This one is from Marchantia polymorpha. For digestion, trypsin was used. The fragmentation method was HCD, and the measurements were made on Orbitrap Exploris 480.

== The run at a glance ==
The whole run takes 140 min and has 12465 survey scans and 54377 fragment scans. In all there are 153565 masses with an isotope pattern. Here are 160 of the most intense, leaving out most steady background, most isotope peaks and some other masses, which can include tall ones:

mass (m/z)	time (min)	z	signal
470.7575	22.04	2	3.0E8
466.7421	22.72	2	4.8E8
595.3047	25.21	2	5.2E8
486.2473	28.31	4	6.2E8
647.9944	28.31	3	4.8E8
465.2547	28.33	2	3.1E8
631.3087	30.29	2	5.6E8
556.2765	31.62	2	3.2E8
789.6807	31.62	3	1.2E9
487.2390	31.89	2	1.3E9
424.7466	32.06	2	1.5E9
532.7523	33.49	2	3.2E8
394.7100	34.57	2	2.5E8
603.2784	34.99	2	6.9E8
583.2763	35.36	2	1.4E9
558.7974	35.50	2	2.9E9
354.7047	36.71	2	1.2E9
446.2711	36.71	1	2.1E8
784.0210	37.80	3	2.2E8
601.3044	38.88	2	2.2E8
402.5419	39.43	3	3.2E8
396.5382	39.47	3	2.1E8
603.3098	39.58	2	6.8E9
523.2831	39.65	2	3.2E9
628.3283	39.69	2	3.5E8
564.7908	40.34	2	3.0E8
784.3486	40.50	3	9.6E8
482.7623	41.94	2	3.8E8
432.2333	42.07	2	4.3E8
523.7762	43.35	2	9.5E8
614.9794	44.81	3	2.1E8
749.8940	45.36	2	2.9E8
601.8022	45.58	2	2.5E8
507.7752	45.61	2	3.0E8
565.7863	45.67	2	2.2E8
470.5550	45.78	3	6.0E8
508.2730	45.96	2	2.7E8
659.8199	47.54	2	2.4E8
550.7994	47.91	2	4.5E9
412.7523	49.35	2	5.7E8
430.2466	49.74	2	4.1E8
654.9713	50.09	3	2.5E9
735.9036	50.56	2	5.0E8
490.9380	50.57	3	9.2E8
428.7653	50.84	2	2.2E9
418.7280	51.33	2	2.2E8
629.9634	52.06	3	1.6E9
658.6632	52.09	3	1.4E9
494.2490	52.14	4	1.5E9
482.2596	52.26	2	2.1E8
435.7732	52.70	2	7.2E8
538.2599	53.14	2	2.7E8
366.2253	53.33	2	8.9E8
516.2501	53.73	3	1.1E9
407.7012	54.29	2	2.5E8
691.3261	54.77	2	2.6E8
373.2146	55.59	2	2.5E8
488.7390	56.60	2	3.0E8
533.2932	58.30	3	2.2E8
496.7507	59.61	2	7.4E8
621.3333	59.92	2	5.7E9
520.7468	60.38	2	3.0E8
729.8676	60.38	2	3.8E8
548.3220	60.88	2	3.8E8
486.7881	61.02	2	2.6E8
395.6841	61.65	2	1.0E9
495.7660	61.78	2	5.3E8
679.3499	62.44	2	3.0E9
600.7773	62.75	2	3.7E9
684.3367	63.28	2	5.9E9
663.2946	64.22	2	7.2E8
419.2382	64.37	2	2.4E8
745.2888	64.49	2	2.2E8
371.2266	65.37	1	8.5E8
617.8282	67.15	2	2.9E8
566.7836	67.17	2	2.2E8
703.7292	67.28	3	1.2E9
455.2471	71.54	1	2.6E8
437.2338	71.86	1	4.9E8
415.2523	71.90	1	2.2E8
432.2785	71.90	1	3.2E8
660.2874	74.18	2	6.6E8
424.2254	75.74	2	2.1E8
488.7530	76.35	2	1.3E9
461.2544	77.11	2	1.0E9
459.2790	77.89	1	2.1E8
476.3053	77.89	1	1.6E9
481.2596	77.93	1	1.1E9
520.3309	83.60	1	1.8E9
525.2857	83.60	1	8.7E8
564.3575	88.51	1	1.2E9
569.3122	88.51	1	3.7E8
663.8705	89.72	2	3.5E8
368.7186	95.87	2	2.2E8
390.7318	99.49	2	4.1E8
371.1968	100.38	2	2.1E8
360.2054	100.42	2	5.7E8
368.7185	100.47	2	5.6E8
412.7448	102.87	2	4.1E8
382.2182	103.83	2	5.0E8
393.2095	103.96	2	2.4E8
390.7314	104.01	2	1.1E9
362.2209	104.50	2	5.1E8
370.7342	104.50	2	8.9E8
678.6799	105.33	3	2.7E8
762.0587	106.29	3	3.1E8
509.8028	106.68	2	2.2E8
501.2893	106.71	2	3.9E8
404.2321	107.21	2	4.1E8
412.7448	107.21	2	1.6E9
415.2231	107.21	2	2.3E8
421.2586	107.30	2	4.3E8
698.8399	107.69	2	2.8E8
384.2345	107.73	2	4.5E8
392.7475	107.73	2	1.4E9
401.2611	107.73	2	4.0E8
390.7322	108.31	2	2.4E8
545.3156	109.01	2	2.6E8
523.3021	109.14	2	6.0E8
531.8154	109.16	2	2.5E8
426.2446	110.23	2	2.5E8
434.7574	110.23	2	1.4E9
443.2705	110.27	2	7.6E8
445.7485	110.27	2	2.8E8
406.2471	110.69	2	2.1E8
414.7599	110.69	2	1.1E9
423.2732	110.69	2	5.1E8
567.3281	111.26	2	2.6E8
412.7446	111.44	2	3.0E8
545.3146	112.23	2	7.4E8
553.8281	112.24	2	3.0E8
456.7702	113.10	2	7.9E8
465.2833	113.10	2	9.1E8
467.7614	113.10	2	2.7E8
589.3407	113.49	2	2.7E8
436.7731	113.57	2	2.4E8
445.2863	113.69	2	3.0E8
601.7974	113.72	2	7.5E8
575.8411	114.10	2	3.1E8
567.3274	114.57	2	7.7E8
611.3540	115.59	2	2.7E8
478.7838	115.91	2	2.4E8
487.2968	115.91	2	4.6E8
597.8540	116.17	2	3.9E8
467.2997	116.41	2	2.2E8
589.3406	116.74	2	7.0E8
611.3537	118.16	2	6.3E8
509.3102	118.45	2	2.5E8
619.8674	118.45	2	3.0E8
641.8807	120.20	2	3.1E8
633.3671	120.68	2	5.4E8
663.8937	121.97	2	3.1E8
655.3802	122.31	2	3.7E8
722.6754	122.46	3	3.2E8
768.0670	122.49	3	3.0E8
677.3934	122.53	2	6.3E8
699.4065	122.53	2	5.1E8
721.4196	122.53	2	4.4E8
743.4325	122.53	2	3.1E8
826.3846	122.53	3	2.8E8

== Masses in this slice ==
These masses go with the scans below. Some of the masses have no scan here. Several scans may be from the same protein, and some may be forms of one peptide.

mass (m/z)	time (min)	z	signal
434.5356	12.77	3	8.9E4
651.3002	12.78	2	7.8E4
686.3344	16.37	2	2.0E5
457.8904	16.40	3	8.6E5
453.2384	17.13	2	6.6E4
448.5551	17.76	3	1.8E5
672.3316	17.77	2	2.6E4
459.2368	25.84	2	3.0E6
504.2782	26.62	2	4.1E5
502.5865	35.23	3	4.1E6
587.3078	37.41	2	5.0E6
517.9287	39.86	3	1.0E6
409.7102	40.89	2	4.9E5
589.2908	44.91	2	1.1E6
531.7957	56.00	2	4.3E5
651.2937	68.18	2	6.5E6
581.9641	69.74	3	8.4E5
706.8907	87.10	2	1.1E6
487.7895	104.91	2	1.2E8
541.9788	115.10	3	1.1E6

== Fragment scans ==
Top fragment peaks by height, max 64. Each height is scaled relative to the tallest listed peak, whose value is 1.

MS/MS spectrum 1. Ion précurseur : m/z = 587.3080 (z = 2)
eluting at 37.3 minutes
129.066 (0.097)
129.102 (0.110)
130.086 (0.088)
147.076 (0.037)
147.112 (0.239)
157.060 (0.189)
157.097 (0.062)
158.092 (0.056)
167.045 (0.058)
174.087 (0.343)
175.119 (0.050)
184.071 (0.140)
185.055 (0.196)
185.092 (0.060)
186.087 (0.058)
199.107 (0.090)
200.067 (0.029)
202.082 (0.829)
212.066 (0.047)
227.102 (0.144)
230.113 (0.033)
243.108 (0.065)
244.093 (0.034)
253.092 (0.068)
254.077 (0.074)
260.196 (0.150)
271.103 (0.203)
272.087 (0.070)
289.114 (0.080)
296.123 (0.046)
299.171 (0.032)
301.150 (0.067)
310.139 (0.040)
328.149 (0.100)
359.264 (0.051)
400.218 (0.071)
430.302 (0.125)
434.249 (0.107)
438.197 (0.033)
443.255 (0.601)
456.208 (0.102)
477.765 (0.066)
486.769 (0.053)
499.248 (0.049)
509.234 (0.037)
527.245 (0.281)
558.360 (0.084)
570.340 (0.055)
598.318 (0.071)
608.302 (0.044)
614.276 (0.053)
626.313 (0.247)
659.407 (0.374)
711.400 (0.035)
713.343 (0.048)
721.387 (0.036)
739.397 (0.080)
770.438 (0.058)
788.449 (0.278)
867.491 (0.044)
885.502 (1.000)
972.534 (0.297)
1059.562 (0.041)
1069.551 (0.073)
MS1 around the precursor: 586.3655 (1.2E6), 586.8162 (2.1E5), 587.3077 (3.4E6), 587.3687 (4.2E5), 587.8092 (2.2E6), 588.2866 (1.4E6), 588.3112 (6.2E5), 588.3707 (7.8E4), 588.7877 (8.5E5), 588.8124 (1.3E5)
Best match: NSSPETQAVLK, probability 0.99
Source protein: Plasma membrane-associated cation-binding protein 1 (AXG93_4698s1220, A0A176VJD4)
Fragment ions: {"y1-H2O": 129.102, "y1-NH3": 130.086, "y1": 147.112, "internal-SP-CO": 157.097, "a2": 174.087, "b2-H2O": 184.071, "b2-NH3": 185.055, "internal-SP": 185.092, "internal-PE-CO": 199.107, "b2": 202.082, "internal-PE": 227.102, "internal-TQ": 230.113, "y2": 260.196, "b3-H2O": 271.103, "b3-NH3": 272.087, "b3": 289.114, "internal-QAV": 299.171, "internal-TQA": 301.150, "internal-PET-H2O": 310.139, "internal-PET": 328.149, "y3": 359.264, "internal-TQAV": 400.218, "y4": 430.302, "y8-H2O^2": 434.249, "y8^2": 443.255, "internal-PETQ": 456.208, "y9-H2O^2": 477.765, "y9^2": 486.769, "internal-PETQA": 527.245, "y5": 558.360, "internal-PETQAV": 626.313, "y6": 659.407, "y7-H2O": 770.438, "y7": 788.449, "y8-H2O": 867.491, "y8": 885.502, "y9": 972.534, "y10": 1059.562}

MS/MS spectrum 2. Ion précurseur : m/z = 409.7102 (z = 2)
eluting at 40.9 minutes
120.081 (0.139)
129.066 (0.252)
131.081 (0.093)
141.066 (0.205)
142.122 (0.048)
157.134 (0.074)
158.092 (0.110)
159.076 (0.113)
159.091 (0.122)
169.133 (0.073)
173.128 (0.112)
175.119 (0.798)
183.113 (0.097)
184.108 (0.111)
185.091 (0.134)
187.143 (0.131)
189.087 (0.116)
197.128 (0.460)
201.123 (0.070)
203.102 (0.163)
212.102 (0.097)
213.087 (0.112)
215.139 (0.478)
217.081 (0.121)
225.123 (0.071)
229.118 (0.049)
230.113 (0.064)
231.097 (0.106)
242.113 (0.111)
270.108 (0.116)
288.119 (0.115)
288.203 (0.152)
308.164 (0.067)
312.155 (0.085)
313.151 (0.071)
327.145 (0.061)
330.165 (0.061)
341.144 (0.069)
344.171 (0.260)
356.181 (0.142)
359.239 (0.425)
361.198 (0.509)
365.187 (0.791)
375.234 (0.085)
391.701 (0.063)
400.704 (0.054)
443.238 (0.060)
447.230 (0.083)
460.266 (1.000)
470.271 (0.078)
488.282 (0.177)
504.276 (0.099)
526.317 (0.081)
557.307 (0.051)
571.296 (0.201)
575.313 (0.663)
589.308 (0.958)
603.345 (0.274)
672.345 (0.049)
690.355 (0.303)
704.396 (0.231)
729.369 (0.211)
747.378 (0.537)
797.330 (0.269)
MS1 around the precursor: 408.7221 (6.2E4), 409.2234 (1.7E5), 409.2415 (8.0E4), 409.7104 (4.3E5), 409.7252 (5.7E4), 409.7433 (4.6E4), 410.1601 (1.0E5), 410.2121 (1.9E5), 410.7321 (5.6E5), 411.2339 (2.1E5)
Best match: AGTEVWR, probability 0.99
Source protein: HP domain-containing protein (Mp_1g24640, A0AAF6ATW4)
Fragment ions: {"b2": 129.066, "internal-GT-CO": 131.081, "internal-GT-H2O": 141.066, "y1-NH3": 158.092, "internal-GT": 159.076, "imm(W)": 159.091, "y1": 175.119, "internal-EV-CO": 201.123, "internal-TE-CO": 203.102, "b3-H2O": 212.102, "internal-TE-H2O": 213.087, "internal-EV": 229.118, "b3": 230.113, "internal-TE": 231.097, "internal-GTE-H2O": 270.108, "internal-GTE": 288.119, "internal-TEV-H2O": 312.155, "internal-TEV": 330.165, "b4-H2O": 341.144, "y2-NH3": 344.171, "y2": 361.198, "y6-H2O^2": 365.187, "precursor-H2O^2": 400.704, "y3-NH3": 443.238, "y3": 460.266, "y4-H2O": 571.296, "y4": 589.308, "y5-H2O": 672.345, "y5": 690.355, "y6-H2O": 729.369, "y6": 747.378}

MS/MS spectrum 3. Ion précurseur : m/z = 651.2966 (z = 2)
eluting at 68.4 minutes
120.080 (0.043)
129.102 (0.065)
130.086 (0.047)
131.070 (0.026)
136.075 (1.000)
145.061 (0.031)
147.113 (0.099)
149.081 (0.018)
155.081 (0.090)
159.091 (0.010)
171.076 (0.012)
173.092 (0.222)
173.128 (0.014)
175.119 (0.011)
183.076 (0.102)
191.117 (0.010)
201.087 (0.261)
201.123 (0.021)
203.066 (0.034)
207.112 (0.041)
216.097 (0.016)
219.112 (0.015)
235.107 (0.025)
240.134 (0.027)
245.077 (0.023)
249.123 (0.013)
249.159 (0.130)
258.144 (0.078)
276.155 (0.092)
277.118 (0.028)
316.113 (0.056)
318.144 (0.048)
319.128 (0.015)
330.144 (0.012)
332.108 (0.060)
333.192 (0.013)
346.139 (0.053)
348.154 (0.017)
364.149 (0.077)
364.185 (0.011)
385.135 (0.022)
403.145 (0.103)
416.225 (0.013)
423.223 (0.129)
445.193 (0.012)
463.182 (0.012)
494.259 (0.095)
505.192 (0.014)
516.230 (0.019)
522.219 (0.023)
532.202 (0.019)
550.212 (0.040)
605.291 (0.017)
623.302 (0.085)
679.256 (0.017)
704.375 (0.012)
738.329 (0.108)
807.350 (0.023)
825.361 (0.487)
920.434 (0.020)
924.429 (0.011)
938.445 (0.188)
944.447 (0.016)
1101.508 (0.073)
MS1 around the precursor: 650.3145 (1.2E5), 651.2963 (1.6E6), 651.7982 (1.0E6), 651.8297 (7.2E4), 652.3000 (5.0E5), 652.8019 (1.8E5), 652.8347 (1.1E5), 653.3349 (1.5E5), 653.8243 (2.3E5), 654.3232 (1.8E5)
Best match: EAYLSDEAFEK, probability 0.99
Source protein: HP domain-containing protein (Mp_1g24640, A0AAF6ATW4)
Fragment ions: {"imm(F)": 120.080, "y1-H2O": 129.102, "y1-NH3": 130.086, "imm(Y)": 136.075, "y1": 147.113, "a2": 173.092, "internal-LS-CO": 173.128, "b2-H2O": 183.076, "internal-AF-CO": 191.117, "b2": 201.087, "internal-LS": 201.123, "internal-SD": 203.066, "internal-AY-CO": 207.112, "internal-AF": 219.112, "internal-AY": 235.107, "internal-DE": 245.077, "internal-FE-CO": 249.123, "y2-H2O": 258.144, "y2": 276.155, "internal-FE": 277.118, "internal-DEA": 316.113, "internal-EAF-H2O": 330.144, "internal-SDE": 332.108, "b3-H2O": 346.139, "internal-EAF": 348.154, "b3": 364.149, "internal-YLS": 364.185, "internal-SDEA": 403.145, "y3": 423.223, "internal-LSDE": 445.193, "internal-DEAF": 463.182, "y4": 494.259, "y5-H2O": 605.291, "y5": 623.302, "y6": 738.329, "y7-H2O": 807.350, "y7": 825.361, "y8-H2O": 920.434, "y8": 938.445, "y9": 1101.508}

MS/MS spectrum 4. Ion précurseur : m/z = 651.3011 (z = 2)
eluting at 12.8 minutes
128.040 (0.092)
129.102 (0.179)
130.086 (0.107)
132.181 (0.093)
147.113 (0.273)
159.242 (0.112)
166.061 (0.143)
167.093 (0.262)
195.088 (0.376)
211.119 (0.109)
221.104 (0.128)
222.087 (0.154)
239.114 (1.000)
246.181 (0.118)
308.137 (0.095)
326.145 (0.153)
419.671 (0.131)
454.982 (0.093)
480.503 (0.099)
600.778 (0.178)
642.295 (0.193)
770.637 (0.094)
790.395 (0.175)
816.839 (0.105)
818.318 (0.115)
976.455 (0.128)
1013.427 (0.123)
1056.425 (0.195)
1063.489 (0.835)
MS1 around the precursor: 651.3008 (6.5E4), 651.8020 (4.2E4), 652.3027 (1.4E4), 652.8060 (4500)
Best match: THSADEQSEAVK, probability 0.99
Source protein: HP domain-containing protein (Mp_1g24640, A0AAF6ATW4)
Fragment ions: {"y1-H2O": 129.102, "y1-NH3": 130.086, "y1": 147.113, "a2": 211.119, "b2-H2O": 221.104, "b2": 239.114, "y2": 246.181, "b3-H2O": 308.137, "b3": 326.145, "b8-H2O^2": 419.671, "y11^2": 600.778, "precursor-H2O^2": 642.295, "y7": 790.395, "y9": 976.455, "b10": 1056.425, "y10": 1063.489}

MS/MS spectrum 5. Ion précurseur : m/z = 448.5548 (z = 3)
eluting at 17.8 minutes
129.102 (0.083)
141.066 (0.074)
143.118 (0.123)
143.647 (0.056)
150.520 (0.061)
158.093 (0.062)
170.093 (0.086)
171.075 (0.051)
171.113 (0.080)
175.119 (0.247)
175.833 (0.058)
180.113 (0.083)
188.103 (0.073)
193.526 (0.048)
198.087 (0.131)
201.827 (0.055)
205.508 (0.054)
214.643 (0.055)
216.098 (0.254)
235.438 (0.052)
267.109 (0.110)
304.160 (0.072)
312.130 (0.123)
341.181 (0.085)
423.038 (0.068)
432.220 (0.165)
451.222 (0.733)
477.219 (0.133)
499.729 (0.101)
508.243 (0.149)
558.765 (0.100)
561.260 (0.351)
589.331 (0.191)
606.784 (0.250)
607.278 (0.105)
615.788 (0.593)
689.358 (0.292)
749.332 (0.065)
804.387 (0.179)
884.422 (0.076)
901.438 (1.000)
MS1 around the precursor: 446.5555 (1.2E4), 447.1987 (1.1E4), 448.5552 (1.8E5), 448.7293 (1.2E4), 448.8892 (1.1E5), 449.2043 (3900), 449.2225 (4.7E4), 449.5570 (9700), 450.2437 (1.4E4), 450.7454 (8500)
Best match: LGGTNPDKEQER, probability 0.99
Source protein: Uncharacterized protein (AXG93_3242s1560, A0A176WIQ6)
Fragment ions: {"a2": 143.118, "y1-NH3": 158.093, "b2": 171.113, "y1": 175.119, "internal-TN-CO": 188.103, "internal-TN-H2O": 198.087, "internal-TN": 216.098, "y2": 304.160, "internal-PDK": 341.181, "y3": 432.220, "y7^2": 451.222, "y8-NH3^2": 499.729, "y8^2": 508.243, "y9^2": 558.765, "y4": 561.260, "y11-H2O^2": 606.784, "y11-NH3^2": 607.278, "y11^2": 615.788, "y5": 689.358, "y6": 804.387, "y7": 901.438}

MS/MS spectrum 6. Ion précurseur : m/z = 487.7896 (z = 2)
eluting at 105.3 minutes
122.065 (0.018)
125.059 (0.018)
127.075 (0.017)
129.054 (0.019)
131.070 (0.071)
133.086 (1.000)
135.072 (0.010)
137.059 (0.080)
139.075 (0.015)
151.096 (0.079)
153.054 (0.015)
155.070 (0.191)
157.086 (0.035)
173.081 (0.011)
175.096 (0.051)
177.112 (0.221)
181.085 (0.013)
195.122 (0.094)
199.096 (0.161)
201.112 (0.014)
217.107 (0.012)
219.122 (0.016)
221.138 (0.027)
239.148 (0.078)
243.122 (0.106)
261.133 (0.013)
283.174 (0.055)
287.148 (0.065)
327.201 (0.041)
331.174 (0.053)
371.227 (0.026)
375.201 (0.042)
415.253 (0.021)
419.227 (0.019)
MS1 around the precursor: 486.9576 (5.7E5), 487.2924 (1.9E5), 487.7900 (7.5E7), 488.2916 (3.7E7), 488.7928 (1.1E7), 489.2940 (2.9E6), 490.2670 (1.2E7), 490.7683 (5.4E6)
Best match: no reliable match

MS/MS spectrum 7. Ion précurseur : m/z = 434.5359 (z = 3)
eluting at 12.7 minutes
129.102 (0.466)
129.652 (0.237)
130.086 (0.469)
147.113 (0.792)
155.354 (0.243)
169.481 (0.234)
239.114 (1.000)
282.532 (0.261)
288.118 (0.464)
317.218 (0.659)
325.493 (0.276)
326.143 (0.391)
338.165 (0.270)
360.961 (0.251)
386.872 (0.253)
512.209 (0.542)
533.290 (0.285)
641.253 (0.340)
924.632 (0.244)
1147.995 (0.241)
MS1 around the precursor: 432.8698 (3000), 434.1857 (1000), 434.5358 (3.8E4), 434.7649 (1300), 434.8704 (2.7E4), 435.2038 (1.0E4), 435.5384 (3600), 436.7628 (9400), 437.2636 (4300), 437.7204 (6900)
The same neutral mass as scan 4, in a different charge state and at about the same time. The peaks in common include that scan's b2, b3 and y1.
Best match: THSADEQSEAVK, probability 0.99
Source protein: HP domain-containing protein (Mp_1g24640, A0AAF6ATW4)
Fragment ions: {"y1-H2O": 129.102, "y1-NH3": 130.086, "y1": 147.113, "b2": 239.114, "internal-SEA": 288.118, "y3": 317.218, "b3": 326.143, "b5": 512.209, "y5": 533.290, "b6": 641.253}

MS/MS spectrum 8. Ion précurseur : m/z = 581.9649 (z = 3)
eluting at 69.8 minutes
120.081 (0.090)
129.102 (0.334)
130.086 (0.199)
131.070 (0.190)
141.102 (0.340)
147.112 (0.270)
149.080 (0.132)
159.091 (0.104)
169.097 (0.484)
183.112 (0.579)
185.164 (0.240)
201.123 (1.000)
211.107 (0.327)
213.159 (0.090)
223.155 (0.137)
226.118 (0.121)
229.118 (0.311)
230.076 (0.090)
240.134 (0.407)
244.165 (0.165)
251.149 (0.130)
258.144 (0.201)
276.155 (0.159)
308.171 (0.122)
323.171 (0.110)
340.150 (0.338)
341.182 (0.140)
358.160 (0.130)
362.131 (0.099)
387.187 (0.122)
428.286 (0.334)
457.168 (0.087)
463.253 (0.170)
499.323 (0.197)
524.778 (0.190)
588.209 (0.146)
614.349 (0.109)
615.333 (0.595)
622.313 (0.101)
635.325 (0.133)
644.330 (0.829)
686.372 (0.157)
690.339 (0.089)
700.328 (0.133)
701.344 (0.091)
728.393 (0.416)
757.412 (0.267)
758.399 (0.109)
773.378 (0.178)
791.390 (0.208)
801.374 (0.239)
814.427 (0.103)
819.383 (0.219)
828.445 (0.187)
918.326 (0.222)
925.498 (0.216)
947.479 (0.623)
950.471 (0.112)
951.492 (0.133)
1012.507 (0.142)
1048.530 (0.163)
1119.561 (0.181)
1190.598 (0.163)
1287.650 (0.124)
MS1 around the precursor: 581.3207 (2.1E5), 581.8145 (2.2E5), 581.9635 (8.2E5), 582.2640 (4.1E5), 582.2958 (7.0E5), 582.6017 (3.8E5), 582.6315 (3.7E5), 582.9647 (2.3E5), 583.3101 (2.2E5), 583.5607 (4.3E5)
Best match: not identified

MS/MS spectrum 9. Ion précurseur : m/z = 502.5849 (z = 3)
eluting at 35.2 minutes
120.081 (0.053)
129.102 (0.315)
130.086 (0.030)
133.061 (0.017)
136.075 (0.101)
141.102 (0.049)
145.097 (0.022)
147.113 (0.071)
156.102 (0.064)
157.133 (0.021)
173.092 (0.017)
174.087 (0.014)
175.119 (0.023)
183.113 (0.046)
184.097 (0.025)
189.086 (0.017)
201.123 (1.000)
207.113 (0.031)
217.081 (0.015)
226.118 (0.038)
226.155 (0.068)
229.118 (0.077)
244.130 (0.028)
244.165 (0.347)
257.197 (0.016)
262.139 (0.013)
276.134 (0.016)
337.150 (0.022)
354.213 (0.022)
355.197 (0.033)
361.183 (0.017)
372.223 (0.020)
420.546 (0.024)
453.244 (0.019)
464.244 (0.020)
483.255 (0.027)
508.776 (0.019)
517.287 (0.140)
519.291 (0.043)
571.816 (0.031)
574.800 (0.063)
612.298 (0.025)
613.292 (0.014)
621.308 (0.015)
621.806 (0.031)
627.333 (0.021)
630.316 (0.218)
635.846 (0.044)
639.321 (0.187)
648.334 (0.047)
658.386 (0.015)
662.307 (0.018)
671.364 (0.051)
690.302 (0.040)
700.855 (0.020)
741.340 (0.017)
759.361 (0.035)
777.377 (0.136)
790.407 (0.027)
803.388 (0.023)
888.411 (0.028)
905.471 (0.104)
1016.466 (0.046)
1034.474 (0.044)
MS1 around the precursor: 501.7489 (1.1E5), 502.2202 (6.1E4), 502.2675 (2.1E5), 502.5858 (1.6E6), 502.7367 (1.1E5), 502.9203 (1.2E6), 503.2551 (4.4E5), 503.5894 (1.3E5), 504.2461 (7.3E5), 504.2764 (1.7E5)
Best match: DIEDKKEEFQPK, probability 0.99
Source protein: Plasma membrane-associated cation-binding protein 1 (AXG93_4698s1220, A0A176VJD4)
Fragment ions: {"imm(F)": 120.081, "y1-H2O": 129.102, "y1-NH3": 130.086, "y1": 147.113, "a2": 201.123, "internal-QP": 226.118, "y2-H2O": 226.155, "b2": 229.118, "internal-DK": 244.130, "y2": 244.165, "internal-KK": 257.197, "internal-FQ": 276.134, "y3-H2O": 354.213, "y3-NH3": 355.197, "y3": 372.223, "y7^2": 453.244, "y11^3": 464.244, "y8-NH3^2": 508.776, "y8^2": 517.287, "y4": 519.291, "y9^2": 574.800, "y10^2": 639.321, "y5": 648.334, "y6-H2O": 759.361, "y6": 777.377, "y7": 905.471}

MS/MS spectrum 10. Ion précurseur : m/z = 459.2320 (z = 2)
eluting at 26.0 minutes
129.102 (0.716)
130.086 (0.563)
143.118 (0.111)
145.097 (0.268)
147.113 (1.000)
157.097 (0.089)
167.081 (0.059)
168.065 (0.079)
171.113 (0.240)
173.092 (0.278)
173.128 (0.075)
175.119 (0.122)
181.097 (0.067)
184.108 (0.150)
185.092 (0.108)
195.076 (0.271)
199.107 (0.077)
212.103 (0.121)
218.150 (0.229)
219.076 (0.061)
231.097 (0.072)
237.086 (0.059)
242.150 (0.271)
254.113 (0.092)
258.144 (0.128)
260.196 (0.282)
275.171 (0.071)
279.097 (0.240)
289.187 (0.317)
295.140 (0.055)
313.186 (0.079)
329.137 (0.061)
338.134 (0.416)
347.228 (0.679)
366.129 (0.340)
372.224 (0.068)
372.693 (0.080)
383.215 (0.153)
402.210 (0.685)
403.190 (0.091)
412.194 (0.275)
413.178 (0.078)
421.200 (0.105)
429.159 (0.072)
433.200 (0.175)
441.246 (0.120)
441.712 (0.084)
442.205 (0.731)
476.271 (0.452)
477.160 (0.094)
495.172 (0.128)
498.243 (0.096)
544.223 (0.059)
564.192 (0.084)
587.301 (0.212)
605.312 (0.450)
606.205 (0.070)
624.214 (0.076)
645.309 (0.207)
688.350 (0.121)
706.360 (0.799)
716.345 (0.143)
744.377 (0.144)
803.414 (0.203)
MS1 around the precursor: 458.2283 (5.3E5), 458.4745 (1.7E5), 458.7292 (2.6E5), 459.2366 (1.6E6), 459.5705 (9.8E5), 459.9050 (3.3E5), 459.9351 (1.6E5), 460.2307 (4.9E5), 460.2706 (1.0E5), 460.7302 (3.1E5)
Best match: NPTEESLK, probability 0.99
Source protein: Plasma membrane-associated cation-binding protein 1 (AXG93_4698s1220, A0A176VJD4)
Fragment ions: {"y1-H2O": 129.102, "y1-NH3": 130.086, "y1": 147.113, "internal-PT-CO": 171.113, "internal-PT-H2O": 181.097, "a2": 184.108, "b2-NH3": 195.076, "internal-PT": 199.107, "b2": 212.103, "internal-TE": 231.097, "y2": 260.196, "b3-H2O": 295.140, "y3": 347.228, "y7^2": 402.210, "y4": 476.271, "internal-PTEES": 544.223, "y5-H2O": 587.301, "y5": 605.312, "y6-H2O": 688.350, "y6": 706.360, "y7": 803.414}

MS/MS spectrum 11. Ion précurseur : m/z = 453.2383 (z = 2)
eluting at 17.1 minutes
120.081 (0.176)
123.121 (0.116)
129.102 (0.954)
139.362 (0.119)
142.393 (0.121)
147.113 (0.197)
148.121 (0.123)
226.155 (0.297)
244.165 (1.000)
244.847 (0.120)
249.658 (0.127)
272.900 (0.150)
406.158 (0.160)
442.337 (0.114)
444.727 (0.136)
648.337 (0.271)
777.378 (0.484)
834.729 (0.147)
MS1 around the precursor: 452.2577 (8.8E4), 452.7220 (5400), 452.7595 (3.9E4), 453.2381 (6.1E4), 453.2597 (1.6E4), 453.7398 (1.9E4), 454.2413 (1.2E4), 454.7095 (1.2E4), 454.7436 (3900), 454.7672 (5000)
Relative to scan 9, the neutral mass is about 600.27 Da lighter. Recurring here: scan 9's y1, y2, y5 and y6.
Best match: KEEFQPK, probability 0.98
Source protein: Plasma membrane-associated cation-binding protein 1 (AXG93_4698s1220, A0A176VJD4)
Fragment ions: {"imm(F)": 120.081, "y1-H2O": 129.102, "y1": 147.113, "y2-H2O": 226.155, "y2": 244.165, "internal-EEF": 406.158, "precursor-NH3^2": 444.727, "y5": 648.337, "y6": 777.378}

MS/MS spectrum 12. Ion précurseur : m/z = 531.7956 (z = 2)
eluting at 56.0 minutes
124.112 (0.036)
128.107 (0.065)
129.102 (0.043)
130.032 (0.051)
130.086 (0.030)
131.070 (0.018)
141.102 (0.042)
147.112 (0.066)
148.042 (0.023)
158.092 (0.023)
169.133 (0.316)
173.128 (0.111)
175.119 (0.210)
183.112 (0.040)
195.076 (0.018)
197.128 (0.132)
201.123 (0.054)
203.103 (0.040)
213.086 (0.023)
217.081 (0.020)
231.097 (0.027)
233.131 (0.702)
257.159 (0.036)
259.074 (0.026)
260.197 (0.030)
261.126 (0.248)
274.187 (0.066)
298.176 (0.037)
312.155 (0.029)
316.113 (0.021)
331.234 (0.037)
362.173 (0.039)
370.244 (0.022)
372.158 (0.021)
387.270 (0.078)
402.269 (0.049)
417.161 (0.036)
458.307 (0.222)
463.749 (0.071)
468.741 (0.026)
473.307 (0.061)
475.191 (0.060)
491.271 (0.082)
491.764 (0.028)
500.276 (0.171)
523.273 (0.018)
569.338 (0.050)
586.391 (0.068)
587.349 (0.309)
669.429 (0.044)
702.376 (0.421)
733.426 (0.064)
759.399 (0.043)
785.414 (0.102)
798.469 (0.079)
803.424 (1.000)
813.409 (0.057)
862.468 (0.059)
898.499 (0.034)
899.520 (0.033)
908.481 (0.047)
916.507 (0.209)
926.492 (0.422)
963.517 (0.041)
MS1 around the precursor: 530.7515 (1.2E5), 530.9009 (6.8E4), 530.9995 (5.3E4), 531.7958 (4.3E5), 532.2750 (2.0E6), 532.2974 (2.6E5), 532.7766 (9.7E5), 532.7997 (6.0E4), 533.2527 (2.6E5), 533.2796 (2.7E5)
Best match: VTEM(ox)LAAALK, probability 0.90
Source protein: Protein kinase domain-containing protein (Mp_5g11430, A0AAF6BH98)
Fragment ions: {"y1-H2O": 129.102, "y1-NH3": 130.086, "y1": 147.112, "a2": 173.128, "b2-H2O": 183.112, "b2": 201.123, "y2": 260.197, "b3-H2O": 312.155, "y3": 331.234, "y4": 402.269, "y5": 473.307, "y6": 586.391, "y7-CH4SO": 669.429, "y7": 733.426, "y8-CH4SO": 798.469, "y8": 862.468, "y9-CH4SO": 899.520, "y9": 963.517}
Further peaks fit a co-eluting peptide: M(ox)LTDEALVR, charge 2, m/z 532.27; its peaks: y1 175.119, b2 261.126, y2 274.187, b3 362.173, y3 387.270, y4 458.307, y5 587.349, y6 702.376, y7 803.424, y8 916.507

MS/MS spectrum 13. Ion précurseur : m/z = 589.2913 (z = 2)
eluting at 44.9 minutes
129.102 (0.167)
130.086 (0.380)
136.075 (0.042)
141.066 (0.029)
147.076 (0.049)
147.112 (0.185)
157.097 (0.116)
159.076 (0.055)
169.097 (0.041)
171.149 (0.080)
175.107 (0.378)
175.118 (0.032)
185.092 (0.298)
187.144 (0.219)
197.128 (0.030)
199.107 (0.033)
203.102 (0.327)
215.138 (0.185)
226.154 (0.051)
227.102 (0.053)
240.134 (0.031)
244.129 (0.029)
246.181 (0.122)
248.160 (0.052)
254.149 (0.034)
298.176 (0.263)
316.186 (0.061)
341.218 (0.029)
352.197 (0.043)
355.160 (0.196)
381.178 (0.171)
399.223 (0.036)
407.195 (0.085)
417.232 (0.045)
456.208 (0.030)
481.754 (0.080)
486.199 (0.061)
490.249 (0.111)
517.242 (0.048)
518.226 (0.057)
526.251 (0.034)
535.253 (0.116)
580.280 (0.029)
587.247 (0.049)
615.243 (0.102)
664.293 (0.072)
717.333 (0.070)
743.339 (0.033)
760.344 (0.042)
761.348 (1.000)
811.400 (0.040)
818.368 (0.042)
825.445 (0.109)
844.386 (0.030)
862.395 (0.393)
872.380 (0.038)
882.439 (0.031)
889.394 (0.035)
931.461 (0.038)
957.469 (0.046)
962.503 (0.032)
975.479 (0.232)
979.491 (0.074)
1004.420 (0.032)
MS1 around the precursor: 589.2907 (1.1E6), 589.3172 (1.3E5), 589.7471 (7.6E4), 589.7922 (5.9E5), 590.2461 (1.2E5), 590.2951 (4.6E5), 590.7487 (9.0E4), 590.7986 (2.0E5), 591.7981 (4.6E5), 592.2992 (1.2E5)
Best match: TTLTPEQMEK, probability 0.99
Source protein: WIBG Mago-binding domain-containing protein (AXG93_1864s1260, A0A176WPH3)
Fragment ions: {"y1-H2O": 129.102, "y1-NH3": 130.086, "y1": 147.112, "a2": 175.107, "b2-H2O": 185.092, "internal-TL-CO": 187.144, "internal-TL-H2O": 197.128, "internal-TP": 199.107, "b2": 203.102, "internal-TL": 215.138, "internal-PE": 227.102, "b3-H2O": 298.176, "b3": 316.186, "internal-PEQ": 355.160, "y6^2": 381.178, "b4-H2O": 399.223, "y3": 407.195, "b4": 417.232, "internal-TPEQ": 456.208, "internal-PEQM": 486.199, "y4-H2O": 517.242, "y4-NH3": 518.226, "y4": 535.253, "precursor-H2O^2": 580.280, "internal-PEQME": 615.243, "y5": 664.293, "y6-H2O": 743.339, "y6": 761.348, "y7-H2O": 844.386, "y7": 862.395, "y8-H2O": 957.469, "y8": 975.479}

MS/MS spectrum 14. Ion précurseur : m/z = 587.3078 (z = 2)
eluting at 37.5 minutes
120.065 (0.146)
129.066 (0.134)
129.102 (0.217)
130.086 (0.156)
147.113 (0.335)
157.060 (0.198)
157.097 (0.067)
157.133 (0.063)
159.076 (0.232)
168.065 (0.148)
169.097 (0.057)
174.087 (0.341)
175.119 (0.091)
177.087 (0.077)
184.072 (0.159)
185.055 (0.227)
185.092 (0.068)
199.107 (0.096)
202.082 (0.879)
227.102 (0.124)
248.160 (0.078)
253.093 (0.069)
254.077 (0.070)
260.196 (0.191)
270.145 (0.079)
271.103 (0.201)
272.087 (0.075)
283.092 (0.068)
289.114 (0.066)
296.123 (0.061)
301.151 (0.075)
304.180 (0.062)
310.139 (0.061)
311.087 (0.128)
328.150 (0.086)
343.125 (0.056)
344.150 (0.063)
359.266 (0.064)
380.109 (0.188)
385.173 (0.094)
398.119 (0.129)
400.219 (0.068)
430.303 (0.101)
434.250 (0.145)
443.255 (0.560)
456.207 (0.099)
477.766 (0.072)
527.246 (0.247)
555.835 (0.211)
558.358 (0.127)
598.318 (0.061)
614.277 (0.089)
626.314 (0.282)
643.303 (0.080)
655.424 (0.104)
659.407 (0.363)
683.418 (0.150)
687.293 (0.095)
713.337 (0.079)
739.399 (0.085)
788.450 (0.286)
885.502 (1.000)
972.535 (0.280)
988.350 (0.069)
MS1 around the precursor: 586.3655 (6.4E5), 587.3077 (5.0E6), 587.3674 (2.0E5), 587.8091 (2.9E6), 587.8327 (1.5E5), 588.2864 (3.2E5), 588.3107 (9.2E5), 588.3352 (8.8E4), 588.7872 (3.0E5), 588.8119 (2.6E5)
The same precursor as scan 1 and at about the same time. The peaks in common include scan 1's y3, y4, y5, y6, y7, y8, y8^2 and y9.
Best match: NSSPETQAVLK, probability 0.99
Source protein: Plasma membrane-associated cation-binding protein 1 (AXG93_4698s1220, A0A176VJD4)
Fragment ions: {"y1-H2O": 129.102, "y1-NH3": 130.086, "y1": 147.113, "internal-SP-CO": 157.097, "a2": 174.087, "b2-H2O": 184.072, "b2-NH3": 185.055, "internal-SP": 185.092, "internal-PE-CO": 199.107, "b2": 202.082, "internal-PE": 227.102, "y2": 260.196, "b3-H2O": 271.103, "b3-NH3": 272.087, "b3": 289.114, "internal-TQA": 301.151, "internal-PET-H2O": 310.139, "internal-PET": 328.150, "y3": 359.266, "internal-TQAV": 400.219, "y4": 430.303, "y8-H2O^2": 434.250, "y8^2": 443.255, "internal-PETQ": 456.207, "y9-H2O^2": 477.766, "internal-PETQA": 527.246, "y5": 558.358, "internal-PETQAV": 626.314, "y6": 659.407, "y7": 788.450, "y8": 885.502, "y9": 972.535}

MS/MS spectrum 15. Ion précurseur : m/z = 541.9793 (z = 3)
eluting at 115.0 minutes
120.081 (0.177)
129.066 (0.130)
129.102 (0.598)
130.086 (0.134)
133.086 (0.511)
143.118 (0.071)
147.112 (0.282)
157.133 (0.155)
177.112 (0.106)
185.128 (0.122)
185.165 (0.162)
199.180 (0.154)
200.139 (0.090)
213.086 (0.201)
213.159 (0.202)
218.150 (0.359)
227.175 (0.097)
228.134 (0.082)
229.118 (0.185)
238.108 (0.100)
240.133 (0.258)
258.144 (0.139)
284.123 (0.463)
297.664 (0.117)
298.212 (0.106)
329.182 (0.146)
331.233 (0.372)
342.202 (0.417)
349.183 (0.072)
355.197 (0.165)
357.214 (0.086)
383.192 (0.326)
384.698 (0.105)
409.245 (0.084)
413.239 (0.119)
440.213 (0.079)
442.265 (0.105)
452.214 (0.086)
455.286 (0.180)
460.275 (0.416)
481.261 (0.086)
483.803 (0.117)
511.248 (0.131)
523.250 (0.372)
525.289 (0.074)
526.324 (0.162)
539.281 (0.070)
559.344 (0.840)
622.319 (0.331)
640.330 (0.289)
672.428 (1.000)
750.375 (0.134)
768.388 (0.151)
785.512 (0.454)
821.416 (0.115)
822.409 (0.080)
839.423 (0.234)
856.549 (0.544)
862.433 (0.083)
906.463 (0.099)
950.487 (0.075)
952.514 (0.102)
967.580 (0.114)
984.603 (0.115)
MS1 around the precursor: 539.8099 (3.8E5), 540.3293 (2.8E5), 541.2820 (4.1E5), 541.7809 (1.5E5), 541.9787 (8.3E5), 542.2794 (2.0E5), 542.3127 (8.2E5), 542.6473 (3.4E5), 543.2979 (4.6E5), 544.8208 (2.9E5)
Best match: EKPDAVQALLVELAK, probability 0.99
Source protein: Plasma membrane-associated cation-binding protein 1 (AXG93_4698s1220, A0A176VJD4)
Fragment ions: {"y1-H2O": 129.102, "y1-NH3": 130.086, "y1": 147.112, "internal-AL-CO": 157.133, "internal-AL": 185.128, "internal-LV-CO": 185.165, "internal-LL-CO": 199.180, "y2-H2O": 200.139, "internal-PD": 213.086, "internal-LV": 213.159, "y2": 218.150, "internal-LL": 227.175, "internal-VQ": 228.134, "internal-VE": 229.118, "b2-H2O": 240.133, "b2": 258.144, "internal-PDA": 284.123, "internal-ALL": 298.212, "y3": 331.233, "internal-LVE": 342.202, "b3": 355.197, "internal-PDAV": 383.192, "b7^2": 384.698, "internal-VELA": 413.239, "y4-H2O": 442.265, "b4-H2O": 452.214, "internal-LLVE": 455.286, "y4": 460.275, "y9-H2O^2": 483.803, "internal-PDAVQ": 511.248, "b5-H2O": 523.250, "y5": 559.344, "b6-H2O": 622.319, "b6": 640.330, "y6": 672.428, "b7-H2O": 750.375, "b7": 768.388, "y7": 785.512, "b8-H2O": 821.416, "b8": 839.423, "y8": 856.549, "b9": 952.514, "y9-NH3": 967.580, "y9": 984.603}

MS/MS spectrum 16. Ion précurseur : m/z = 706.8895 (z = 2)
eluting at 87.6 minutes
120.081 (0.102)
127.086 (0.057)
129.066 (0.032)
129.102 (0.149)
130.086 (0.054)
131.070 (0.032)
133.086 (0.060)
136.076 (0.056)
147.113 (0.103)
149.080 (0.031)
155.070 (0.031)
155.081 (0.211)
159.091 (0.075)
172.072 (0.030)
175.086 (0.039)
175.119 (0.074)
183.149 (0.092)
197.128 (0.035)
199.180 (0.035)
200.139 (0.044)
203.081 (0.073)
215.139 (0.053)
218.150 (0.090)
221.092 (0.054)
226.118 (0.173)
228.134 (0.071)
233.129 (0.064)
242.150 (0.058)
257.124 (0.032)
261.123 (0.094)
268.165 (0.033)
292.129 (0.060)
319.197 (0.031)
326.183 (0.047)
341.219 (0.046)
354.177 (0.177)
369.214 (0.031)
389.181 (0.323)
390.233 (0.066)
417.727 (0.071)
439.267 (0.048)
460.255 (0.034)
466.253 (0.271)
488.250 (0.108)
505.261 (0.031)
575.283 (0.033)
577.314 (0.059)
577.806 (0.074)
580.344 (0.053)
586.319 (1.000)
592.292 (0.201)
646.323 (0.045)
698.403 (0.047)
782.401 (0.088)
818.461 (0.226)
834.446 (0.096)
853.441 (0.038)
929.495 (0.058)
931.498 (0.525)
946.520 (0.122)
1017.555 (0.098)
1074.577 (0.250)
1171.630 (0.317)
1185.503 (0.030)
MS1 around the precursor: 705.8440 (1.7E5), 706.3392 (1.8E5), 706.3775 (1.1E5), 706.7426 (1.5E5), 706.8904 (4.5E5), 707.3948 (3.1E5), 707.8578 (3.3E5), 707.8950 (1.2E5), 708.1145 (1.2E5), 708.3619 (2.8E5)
Best match: AGIPGAQLLSDATAK, probability 0.99
Source protein: Plasma membrane-associated cation-binding protein 1 (AXG93_4698s1220, A0A176VJD4)
Fragment ions: {"internal-PG-CO": 127.086, "b2": 129.066, "y1-H2O": 129.102, "y1-NH3": 130.086, "y1": 147.113, "internal-PG": 155.081, "y2-H2O": 200.139, "y2": 218.150, "internal-PGA": 226.118, "b3": 242.150, "internal-GAQ": 257.124, "internal-GIP": 268.165, "y3": 319.197, "internal-PGAQ": 354.177, "y4": 390.233, "y5": 505.261, "b7-H2O": 577.314, "y12-NH3^2": 577.806, "internal-PGAQLL": 580.344, "y12^2": 586.319, "y6": 592.292, "y8": 818.461, "y9-NH3": 929.495, "y9": 946.520, "y10": 1017.555, "y11": 1074.577, "y12": 1171.630}

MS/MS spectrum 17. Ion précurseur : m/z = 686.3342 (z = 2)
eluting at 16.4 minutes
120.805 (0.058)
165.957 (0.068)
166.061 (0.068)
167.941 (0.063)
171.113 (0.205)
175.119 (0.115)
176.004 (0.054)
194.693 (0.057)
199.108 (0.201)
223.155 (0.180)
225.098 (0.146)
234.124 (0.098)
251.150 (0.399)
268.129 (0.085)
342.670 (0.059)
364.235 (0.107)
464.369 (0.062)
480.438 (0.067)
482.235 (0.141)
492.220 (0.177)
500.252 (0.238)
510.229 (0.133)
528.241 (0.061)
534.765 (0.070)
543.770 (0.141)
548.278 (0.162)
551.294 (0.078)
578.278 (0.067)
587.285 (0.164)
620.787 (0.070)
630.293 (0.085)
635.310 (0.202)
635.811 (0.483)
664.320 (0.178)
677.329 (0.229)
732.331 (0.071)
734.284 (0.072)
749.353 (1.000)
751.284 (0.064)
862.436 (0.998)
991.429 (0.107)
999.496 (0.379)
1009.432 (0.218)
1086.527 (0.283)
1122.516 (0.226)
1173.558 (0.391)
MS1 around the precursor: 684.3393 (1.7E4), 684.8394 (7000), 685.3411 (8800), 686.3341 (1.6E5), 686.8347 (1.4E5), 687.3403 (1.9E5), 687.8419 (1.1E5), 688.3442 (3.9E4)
Best match: TPSSHINSASSQR, probability 0.99
Source protein: HP domain-containing protein (Mp_1g24640, A0AAF6ATW4)
Fragment ions: {"a2": 171.113, "y1": 175.119, "b2": 199.108, "internal-HI-CO": 223.155, "internal-SH": 225.098, "internal-HI": 251.150, "b3-H2O": 268.129, "a5": 482.235, "b5-H2O": 492.220, "y9^2": 500.252, "b5": 510.229, "y10-H2O^2": 534.765, "y10^2": 543.770, "y5": 548.278, "y11-H2O^2": 578.278, "y11^2": 587.285, "y6": 635.310, "y12^2": 635.811, "precursor-H2O^2": 677.329, "y7-NH3": 732.331, "y7": 749.353, "y8": 862.436, "y9": 999.496, "y10": 1086.527, "y11": 1173.558}

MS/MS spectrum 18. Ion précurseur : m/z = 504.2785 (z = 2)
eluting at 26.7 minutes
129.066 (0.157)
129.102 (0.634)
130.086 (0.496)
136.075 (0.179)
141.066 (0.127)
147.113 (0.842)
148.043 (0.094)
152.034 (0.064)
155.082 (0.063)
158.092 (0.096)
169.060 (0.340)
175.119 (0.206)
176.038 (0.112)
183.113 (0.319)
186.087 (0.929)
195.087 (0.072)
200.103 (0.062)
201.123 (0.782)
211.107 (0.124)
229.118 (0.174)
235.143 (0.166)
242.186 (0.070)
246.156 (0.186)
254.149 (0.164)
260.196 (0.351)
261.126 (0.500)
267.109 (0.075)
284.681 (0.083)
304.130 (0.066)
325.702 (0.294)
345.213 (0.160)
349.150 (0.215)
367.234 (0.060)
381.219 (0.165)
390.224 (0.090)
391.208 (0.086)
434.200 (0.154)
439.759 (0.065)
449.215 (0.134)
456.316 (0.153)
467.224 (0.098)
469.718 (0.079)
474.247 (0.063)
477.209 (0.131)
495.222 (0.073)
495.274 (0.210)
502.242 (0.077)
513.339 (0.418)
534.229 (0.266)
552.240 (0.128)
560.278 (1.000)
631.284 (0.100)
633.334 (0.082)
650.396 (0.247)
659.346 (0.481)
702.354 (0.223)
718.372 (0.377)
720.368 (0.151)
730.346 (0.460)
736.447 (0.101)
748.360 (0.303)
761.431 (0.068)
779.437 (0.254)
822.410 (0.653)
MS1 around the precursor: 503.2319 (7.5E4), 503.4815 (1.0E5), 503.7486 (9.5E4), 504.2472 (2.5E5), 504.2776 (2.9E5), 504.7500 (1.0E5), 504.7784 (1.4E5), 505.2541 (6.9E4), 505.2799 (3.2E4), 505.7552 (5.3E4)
Best match: EVEHGPVLK, probability 0.99
Source protein: HP domain-containing protein (Mp_1g24640, A0AAF6ATW4)
Fragment ions: {"y1-H2O": 129.102, "y1-NH3": 130.086, "y1": 147.113, "internal-GP": 155.082, "internal-HG": 195.087, "a2": 201.123, "b2-H2O": 211.107, "b2": 229.118, "y2-H2O": 242.186, "internal-GPV": 254.149, "y2": 260.196, "internal-EH": 267.109, "y6^2": 325.702, "internal-GPVL": 367.234, "y7-H2O^2": 381.219, "y7^2": 390.224, "internal-HGPV": 391.208, "y8^2": 439.759, "y4": 456.316, "a4": 467.224, "b4-H2O": 477.209, "b4": 495.222, "precursor-H2O^2": 495.274, "y5": 513.339, "b5-H2O": 534.229, "b5": 552.240, "b6-H2O": 631.284, "y6": 650.396, "a7": 720.368, "b7-H2O": 730.346, "b7": 748.360, "y7-H2O": 761.431, "y7": 779.437}

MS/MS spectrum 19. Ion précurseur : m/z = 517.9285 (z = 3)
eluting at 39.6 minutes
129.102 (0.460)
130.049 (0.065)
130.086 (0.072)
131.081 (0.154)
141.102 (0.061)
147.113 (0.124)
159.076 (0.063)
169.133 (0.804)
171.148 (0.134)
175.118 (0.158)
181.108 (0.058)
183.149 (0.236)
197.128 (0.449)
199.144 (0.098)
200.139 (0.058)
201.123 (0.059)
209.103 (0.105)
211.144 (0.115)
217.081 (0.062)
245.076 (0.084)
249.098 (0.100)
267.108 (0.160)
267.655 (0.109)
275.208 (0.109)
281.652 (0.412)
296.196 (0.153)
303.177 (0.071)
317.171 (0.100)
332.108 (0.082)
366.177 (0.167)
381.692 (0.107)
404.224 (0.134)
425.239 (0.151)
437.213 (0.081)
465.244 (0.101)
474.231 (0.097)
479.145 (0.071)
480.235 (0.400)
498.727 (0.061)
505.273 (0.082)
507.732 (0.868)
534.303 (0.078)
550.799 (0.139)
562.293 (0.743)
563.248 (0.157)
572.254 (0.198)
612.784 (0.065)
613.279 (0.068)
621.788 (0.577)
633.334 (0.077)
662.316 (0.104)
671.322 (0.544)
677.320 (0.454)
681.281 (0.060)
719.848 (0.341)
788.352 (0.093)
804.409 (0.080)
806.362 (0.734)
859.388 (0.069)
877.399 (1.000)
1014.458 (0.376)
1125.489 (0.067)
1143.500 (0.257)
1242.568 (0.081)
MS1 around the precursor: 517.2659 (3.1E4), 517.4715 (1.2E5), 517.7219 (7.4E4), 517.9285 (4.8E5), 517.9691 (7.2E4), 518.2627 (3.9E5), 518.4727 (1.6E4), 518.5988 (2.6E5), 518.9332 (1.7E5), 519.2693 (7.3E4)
Best match: LPVVEHAEDGTTQR, probability 0.99
Source protein: HP domain-containing protein (Mp_1g24640, A0AAF6ATW4)
Fragment ions: {"internal-GT-CO": 131.081, "internal-GT": 159.076, "internal-PV-CO": 169.133, "internal-VV-CO": 171.148, "y1": 175.118, "internal-HA-CO": 181.108, "a2": 183.149, "internal-PV": 197.128, "internal-VV": 199.144, "internal-HA": 209.103, "b2": 211.144, "internal-ED-CO": 217.081, "internal-ED": 245.076, "internal-EH-H2O": 249.098, "internal-EH": 267.108, "y5^2": 281.652, "internal-PVV": 296.196, "y2": 303.177, "internal-VEH": 366.177, "y3": 404.224, "internal-PVVE": 425.239, "internal-VEHA": 437.213, "internal-VVEH": 465.244, "y13^3": 480.235, "y9-H2O^2": 498.727, "y4": 505.273, "y9^2": 507.732, "y5": 562.293, "y10-H2O^2": 563.248, "y10^2": 572.254, "y11-H2O^2": 612.784, "y11-NH3^2": 613.279, "y11^2": 621.788, "internal-PVVEHA": 633.334, "y12-H2O^2": 662.316, "y12^2": 671.322, "y6": 677.320, "y13^2": 719.848, "y7-H2O": 788.352, "y7": 806.362, "y8-H2O": 859.388, "y8": 877.399, "y9": 1014.458, "y10-H2O": 1125.489, "y10": 1143.500, "y11": 1242.568}

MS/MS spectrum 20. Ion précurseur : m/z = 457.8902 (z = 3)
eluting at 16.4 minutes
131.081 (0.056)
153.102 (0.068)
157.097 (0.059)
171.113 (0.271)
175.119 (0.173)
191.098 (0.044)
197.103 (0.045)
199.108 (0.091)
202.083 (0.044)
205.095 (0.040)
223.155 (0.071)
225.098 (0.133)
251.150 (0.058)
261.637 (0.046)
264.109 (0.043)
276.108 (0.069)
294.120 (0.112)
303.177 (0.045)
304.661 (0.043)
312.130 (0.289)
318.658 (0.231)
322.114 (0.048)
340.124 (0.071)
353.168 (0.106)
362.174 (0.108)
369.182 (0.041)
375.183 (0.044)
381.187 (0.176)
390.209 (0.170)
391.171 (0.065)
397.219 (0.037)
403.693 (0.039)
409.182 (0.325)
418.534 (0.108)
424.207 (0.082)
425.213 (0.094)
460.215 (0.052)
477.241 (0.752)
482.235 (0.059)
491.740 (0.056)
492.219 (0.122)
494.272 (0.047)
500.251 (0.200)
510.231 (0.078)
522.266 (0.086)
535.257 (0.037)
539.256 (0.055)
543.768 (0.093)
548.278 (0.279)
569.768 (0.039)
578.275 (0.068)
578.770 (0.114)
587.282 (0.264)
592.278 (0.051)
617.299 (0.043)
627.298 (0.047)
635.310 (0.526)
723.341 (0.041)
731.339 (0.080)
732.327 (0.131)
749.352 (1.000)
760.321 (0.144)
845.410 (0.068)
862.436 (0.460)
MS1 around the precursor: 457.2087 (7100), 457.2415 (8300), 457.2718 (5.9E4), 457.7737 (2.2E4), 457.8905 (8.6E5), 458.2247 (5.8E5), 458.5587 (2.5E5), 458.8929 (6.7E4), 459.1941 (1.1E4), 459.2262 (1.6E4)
The same neutral mass as scan 17, in a different charge state and at about the same time. Shared peaks include that scan's y1, y5, y6, y7, y8, y9^2, y10^2 and y11^2.
Best match: TPSSHINSASSQR, probability 0.99
Source protein: HP domain-containing protein (Mp_1g24640, A0AAF6ATW4)
Fragment ions: {"a2": 171.113, "y1": 175.119, "internal-SH-CO": 197.103, "b2": 199.108, "internal-NS": 202.083, "internal-HI-CO": 223.155, "internal-SH": 225.098, "internal-HI": 251.150, "internal-SSH-H2O": 294.120, "y2": 303.177, "internal-SSH": 312.130, "b7^2": 369.182, "y7^2": 375.183, "y3": 390.209, "b8-H2O^2": 403.693, "internal-PSSH": 409.182, "y12^3": 424.207, "internal-SSHI": 425.213, "y4-NH3": 460.215, "y4": 477.241, "a5": 482.235, "b5-H2O": 492.219, "y9^2": 500.251, "b5": 510.231, "internal-PSSHI": 522.266, "y10^2": 543.768, "y5": 548.278, "y11-H2O^2": 578.275, "y11-NH3^2": 578.770, "y11^2": 587.282, "y6-H2O": 617.299, "y12-NH3^2": 627.298, "y6": 635.310, "y7-H2O": 731.339, "y7-NH3": 732.327, "y7": 749.352, "y8-NH3": 845.410, "y8": 862.436}

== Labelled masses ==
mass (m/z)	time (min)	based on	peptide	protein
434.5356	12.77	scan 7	THSADEQSEAVK	HP domain-containing protein (A0AAF6ATW4)
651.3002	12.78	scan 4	THSADEQSEAVK	HP domain-containing protein (A0AAF6ATW4)
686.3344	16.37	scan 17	TPSSHINSASSQR	HP domain-containing protein (A0AAF6ATW4)
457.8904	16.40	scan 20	TPSSHINSASSQR	HP domain-containing protein (A0AAF6ATW4)
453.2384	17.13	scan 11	KEEFQPK	Plasma membrane-associated cation-binding protein 1 (A0A176VJD4)
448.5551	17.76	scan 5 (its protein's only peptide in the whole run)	LGGTNPDKEQER	Uncharacterized protein (A0A176WIQ6) (rests on one peptide)
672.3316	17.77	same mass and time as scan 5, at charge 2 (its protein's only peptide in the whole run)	LGGTNPDKEQER	Uncharacterized protein (A0A176WIQ6) (rests on one peptide)
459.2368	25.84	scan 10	NPTEESLK	Plasma membrane-associated cation-binding protein 1 (A0A176VJD4)
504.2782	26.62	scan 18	EVEHGPVLK	HP domain-containing protein (A0AAF6ATW4)
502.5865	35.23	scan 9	DIEDKKEEFQPK	Plasma membrane-associated cation-binding protein 1 (A0A176VJD4)
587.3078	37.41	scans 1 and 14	NSSPETQAVLK	Plasma membrane-associated cation-binding protein 1 (A0A176VJD4)
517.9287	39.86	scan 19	LPVVEHAEDGTTQR	HP domain-containing protein (A0AAF6ATW4)
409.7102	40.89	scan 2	AGTEVWR	HP domain-containing protein (A0AAF6ATW4)
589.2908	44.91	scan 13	TTLTPEQMEK	WIBG Mago-binding domain-containing protein (A0A176WPH3)
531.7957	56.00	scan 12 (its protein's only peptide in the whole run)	VTEM(ox)LAAALK	Protein kinase domain-containing protein (A0AAF6BH98) (rests on one peptide)
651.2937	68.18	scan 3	EAYLSDEAFEK	HP domain-containing protein (A0AAF6ATW4)
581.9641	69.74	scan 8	not assigned	-
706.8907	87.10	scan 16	AGIPGAQLLSDATAK	Plasma membrane-associated cation-binding protein 1 (A0A176VJD4)
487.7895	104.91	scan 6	likely an ethoxylated polymer, in a series 44.026 Da apart in neutral mass	-
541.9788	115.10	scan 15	EKPDAVQALLVELAK	Plasma membrane-associated cation-binding protein 1 (A0A176VJD4)

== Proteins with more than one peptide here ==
- Scans 1, 9, 10, 11, 14, 15 and 16: 6 peptides of Plasma membrane-associated cation-binding protein 1 (AXG93_4698s1220, A0A176VJD4). These scans cover residues 41-52 and 59-107 of its 267 residues.
- Scans 2, 3, 4, 7, 17, 18, 19 and 20: 6 peptides of HP domain-containing protein (Mp_1g24640, A0AAF6ATW4). These scans cover residues 19-25, 291-299, 472-483, 756-769, 800-812 and 897-907 of its 934 residues.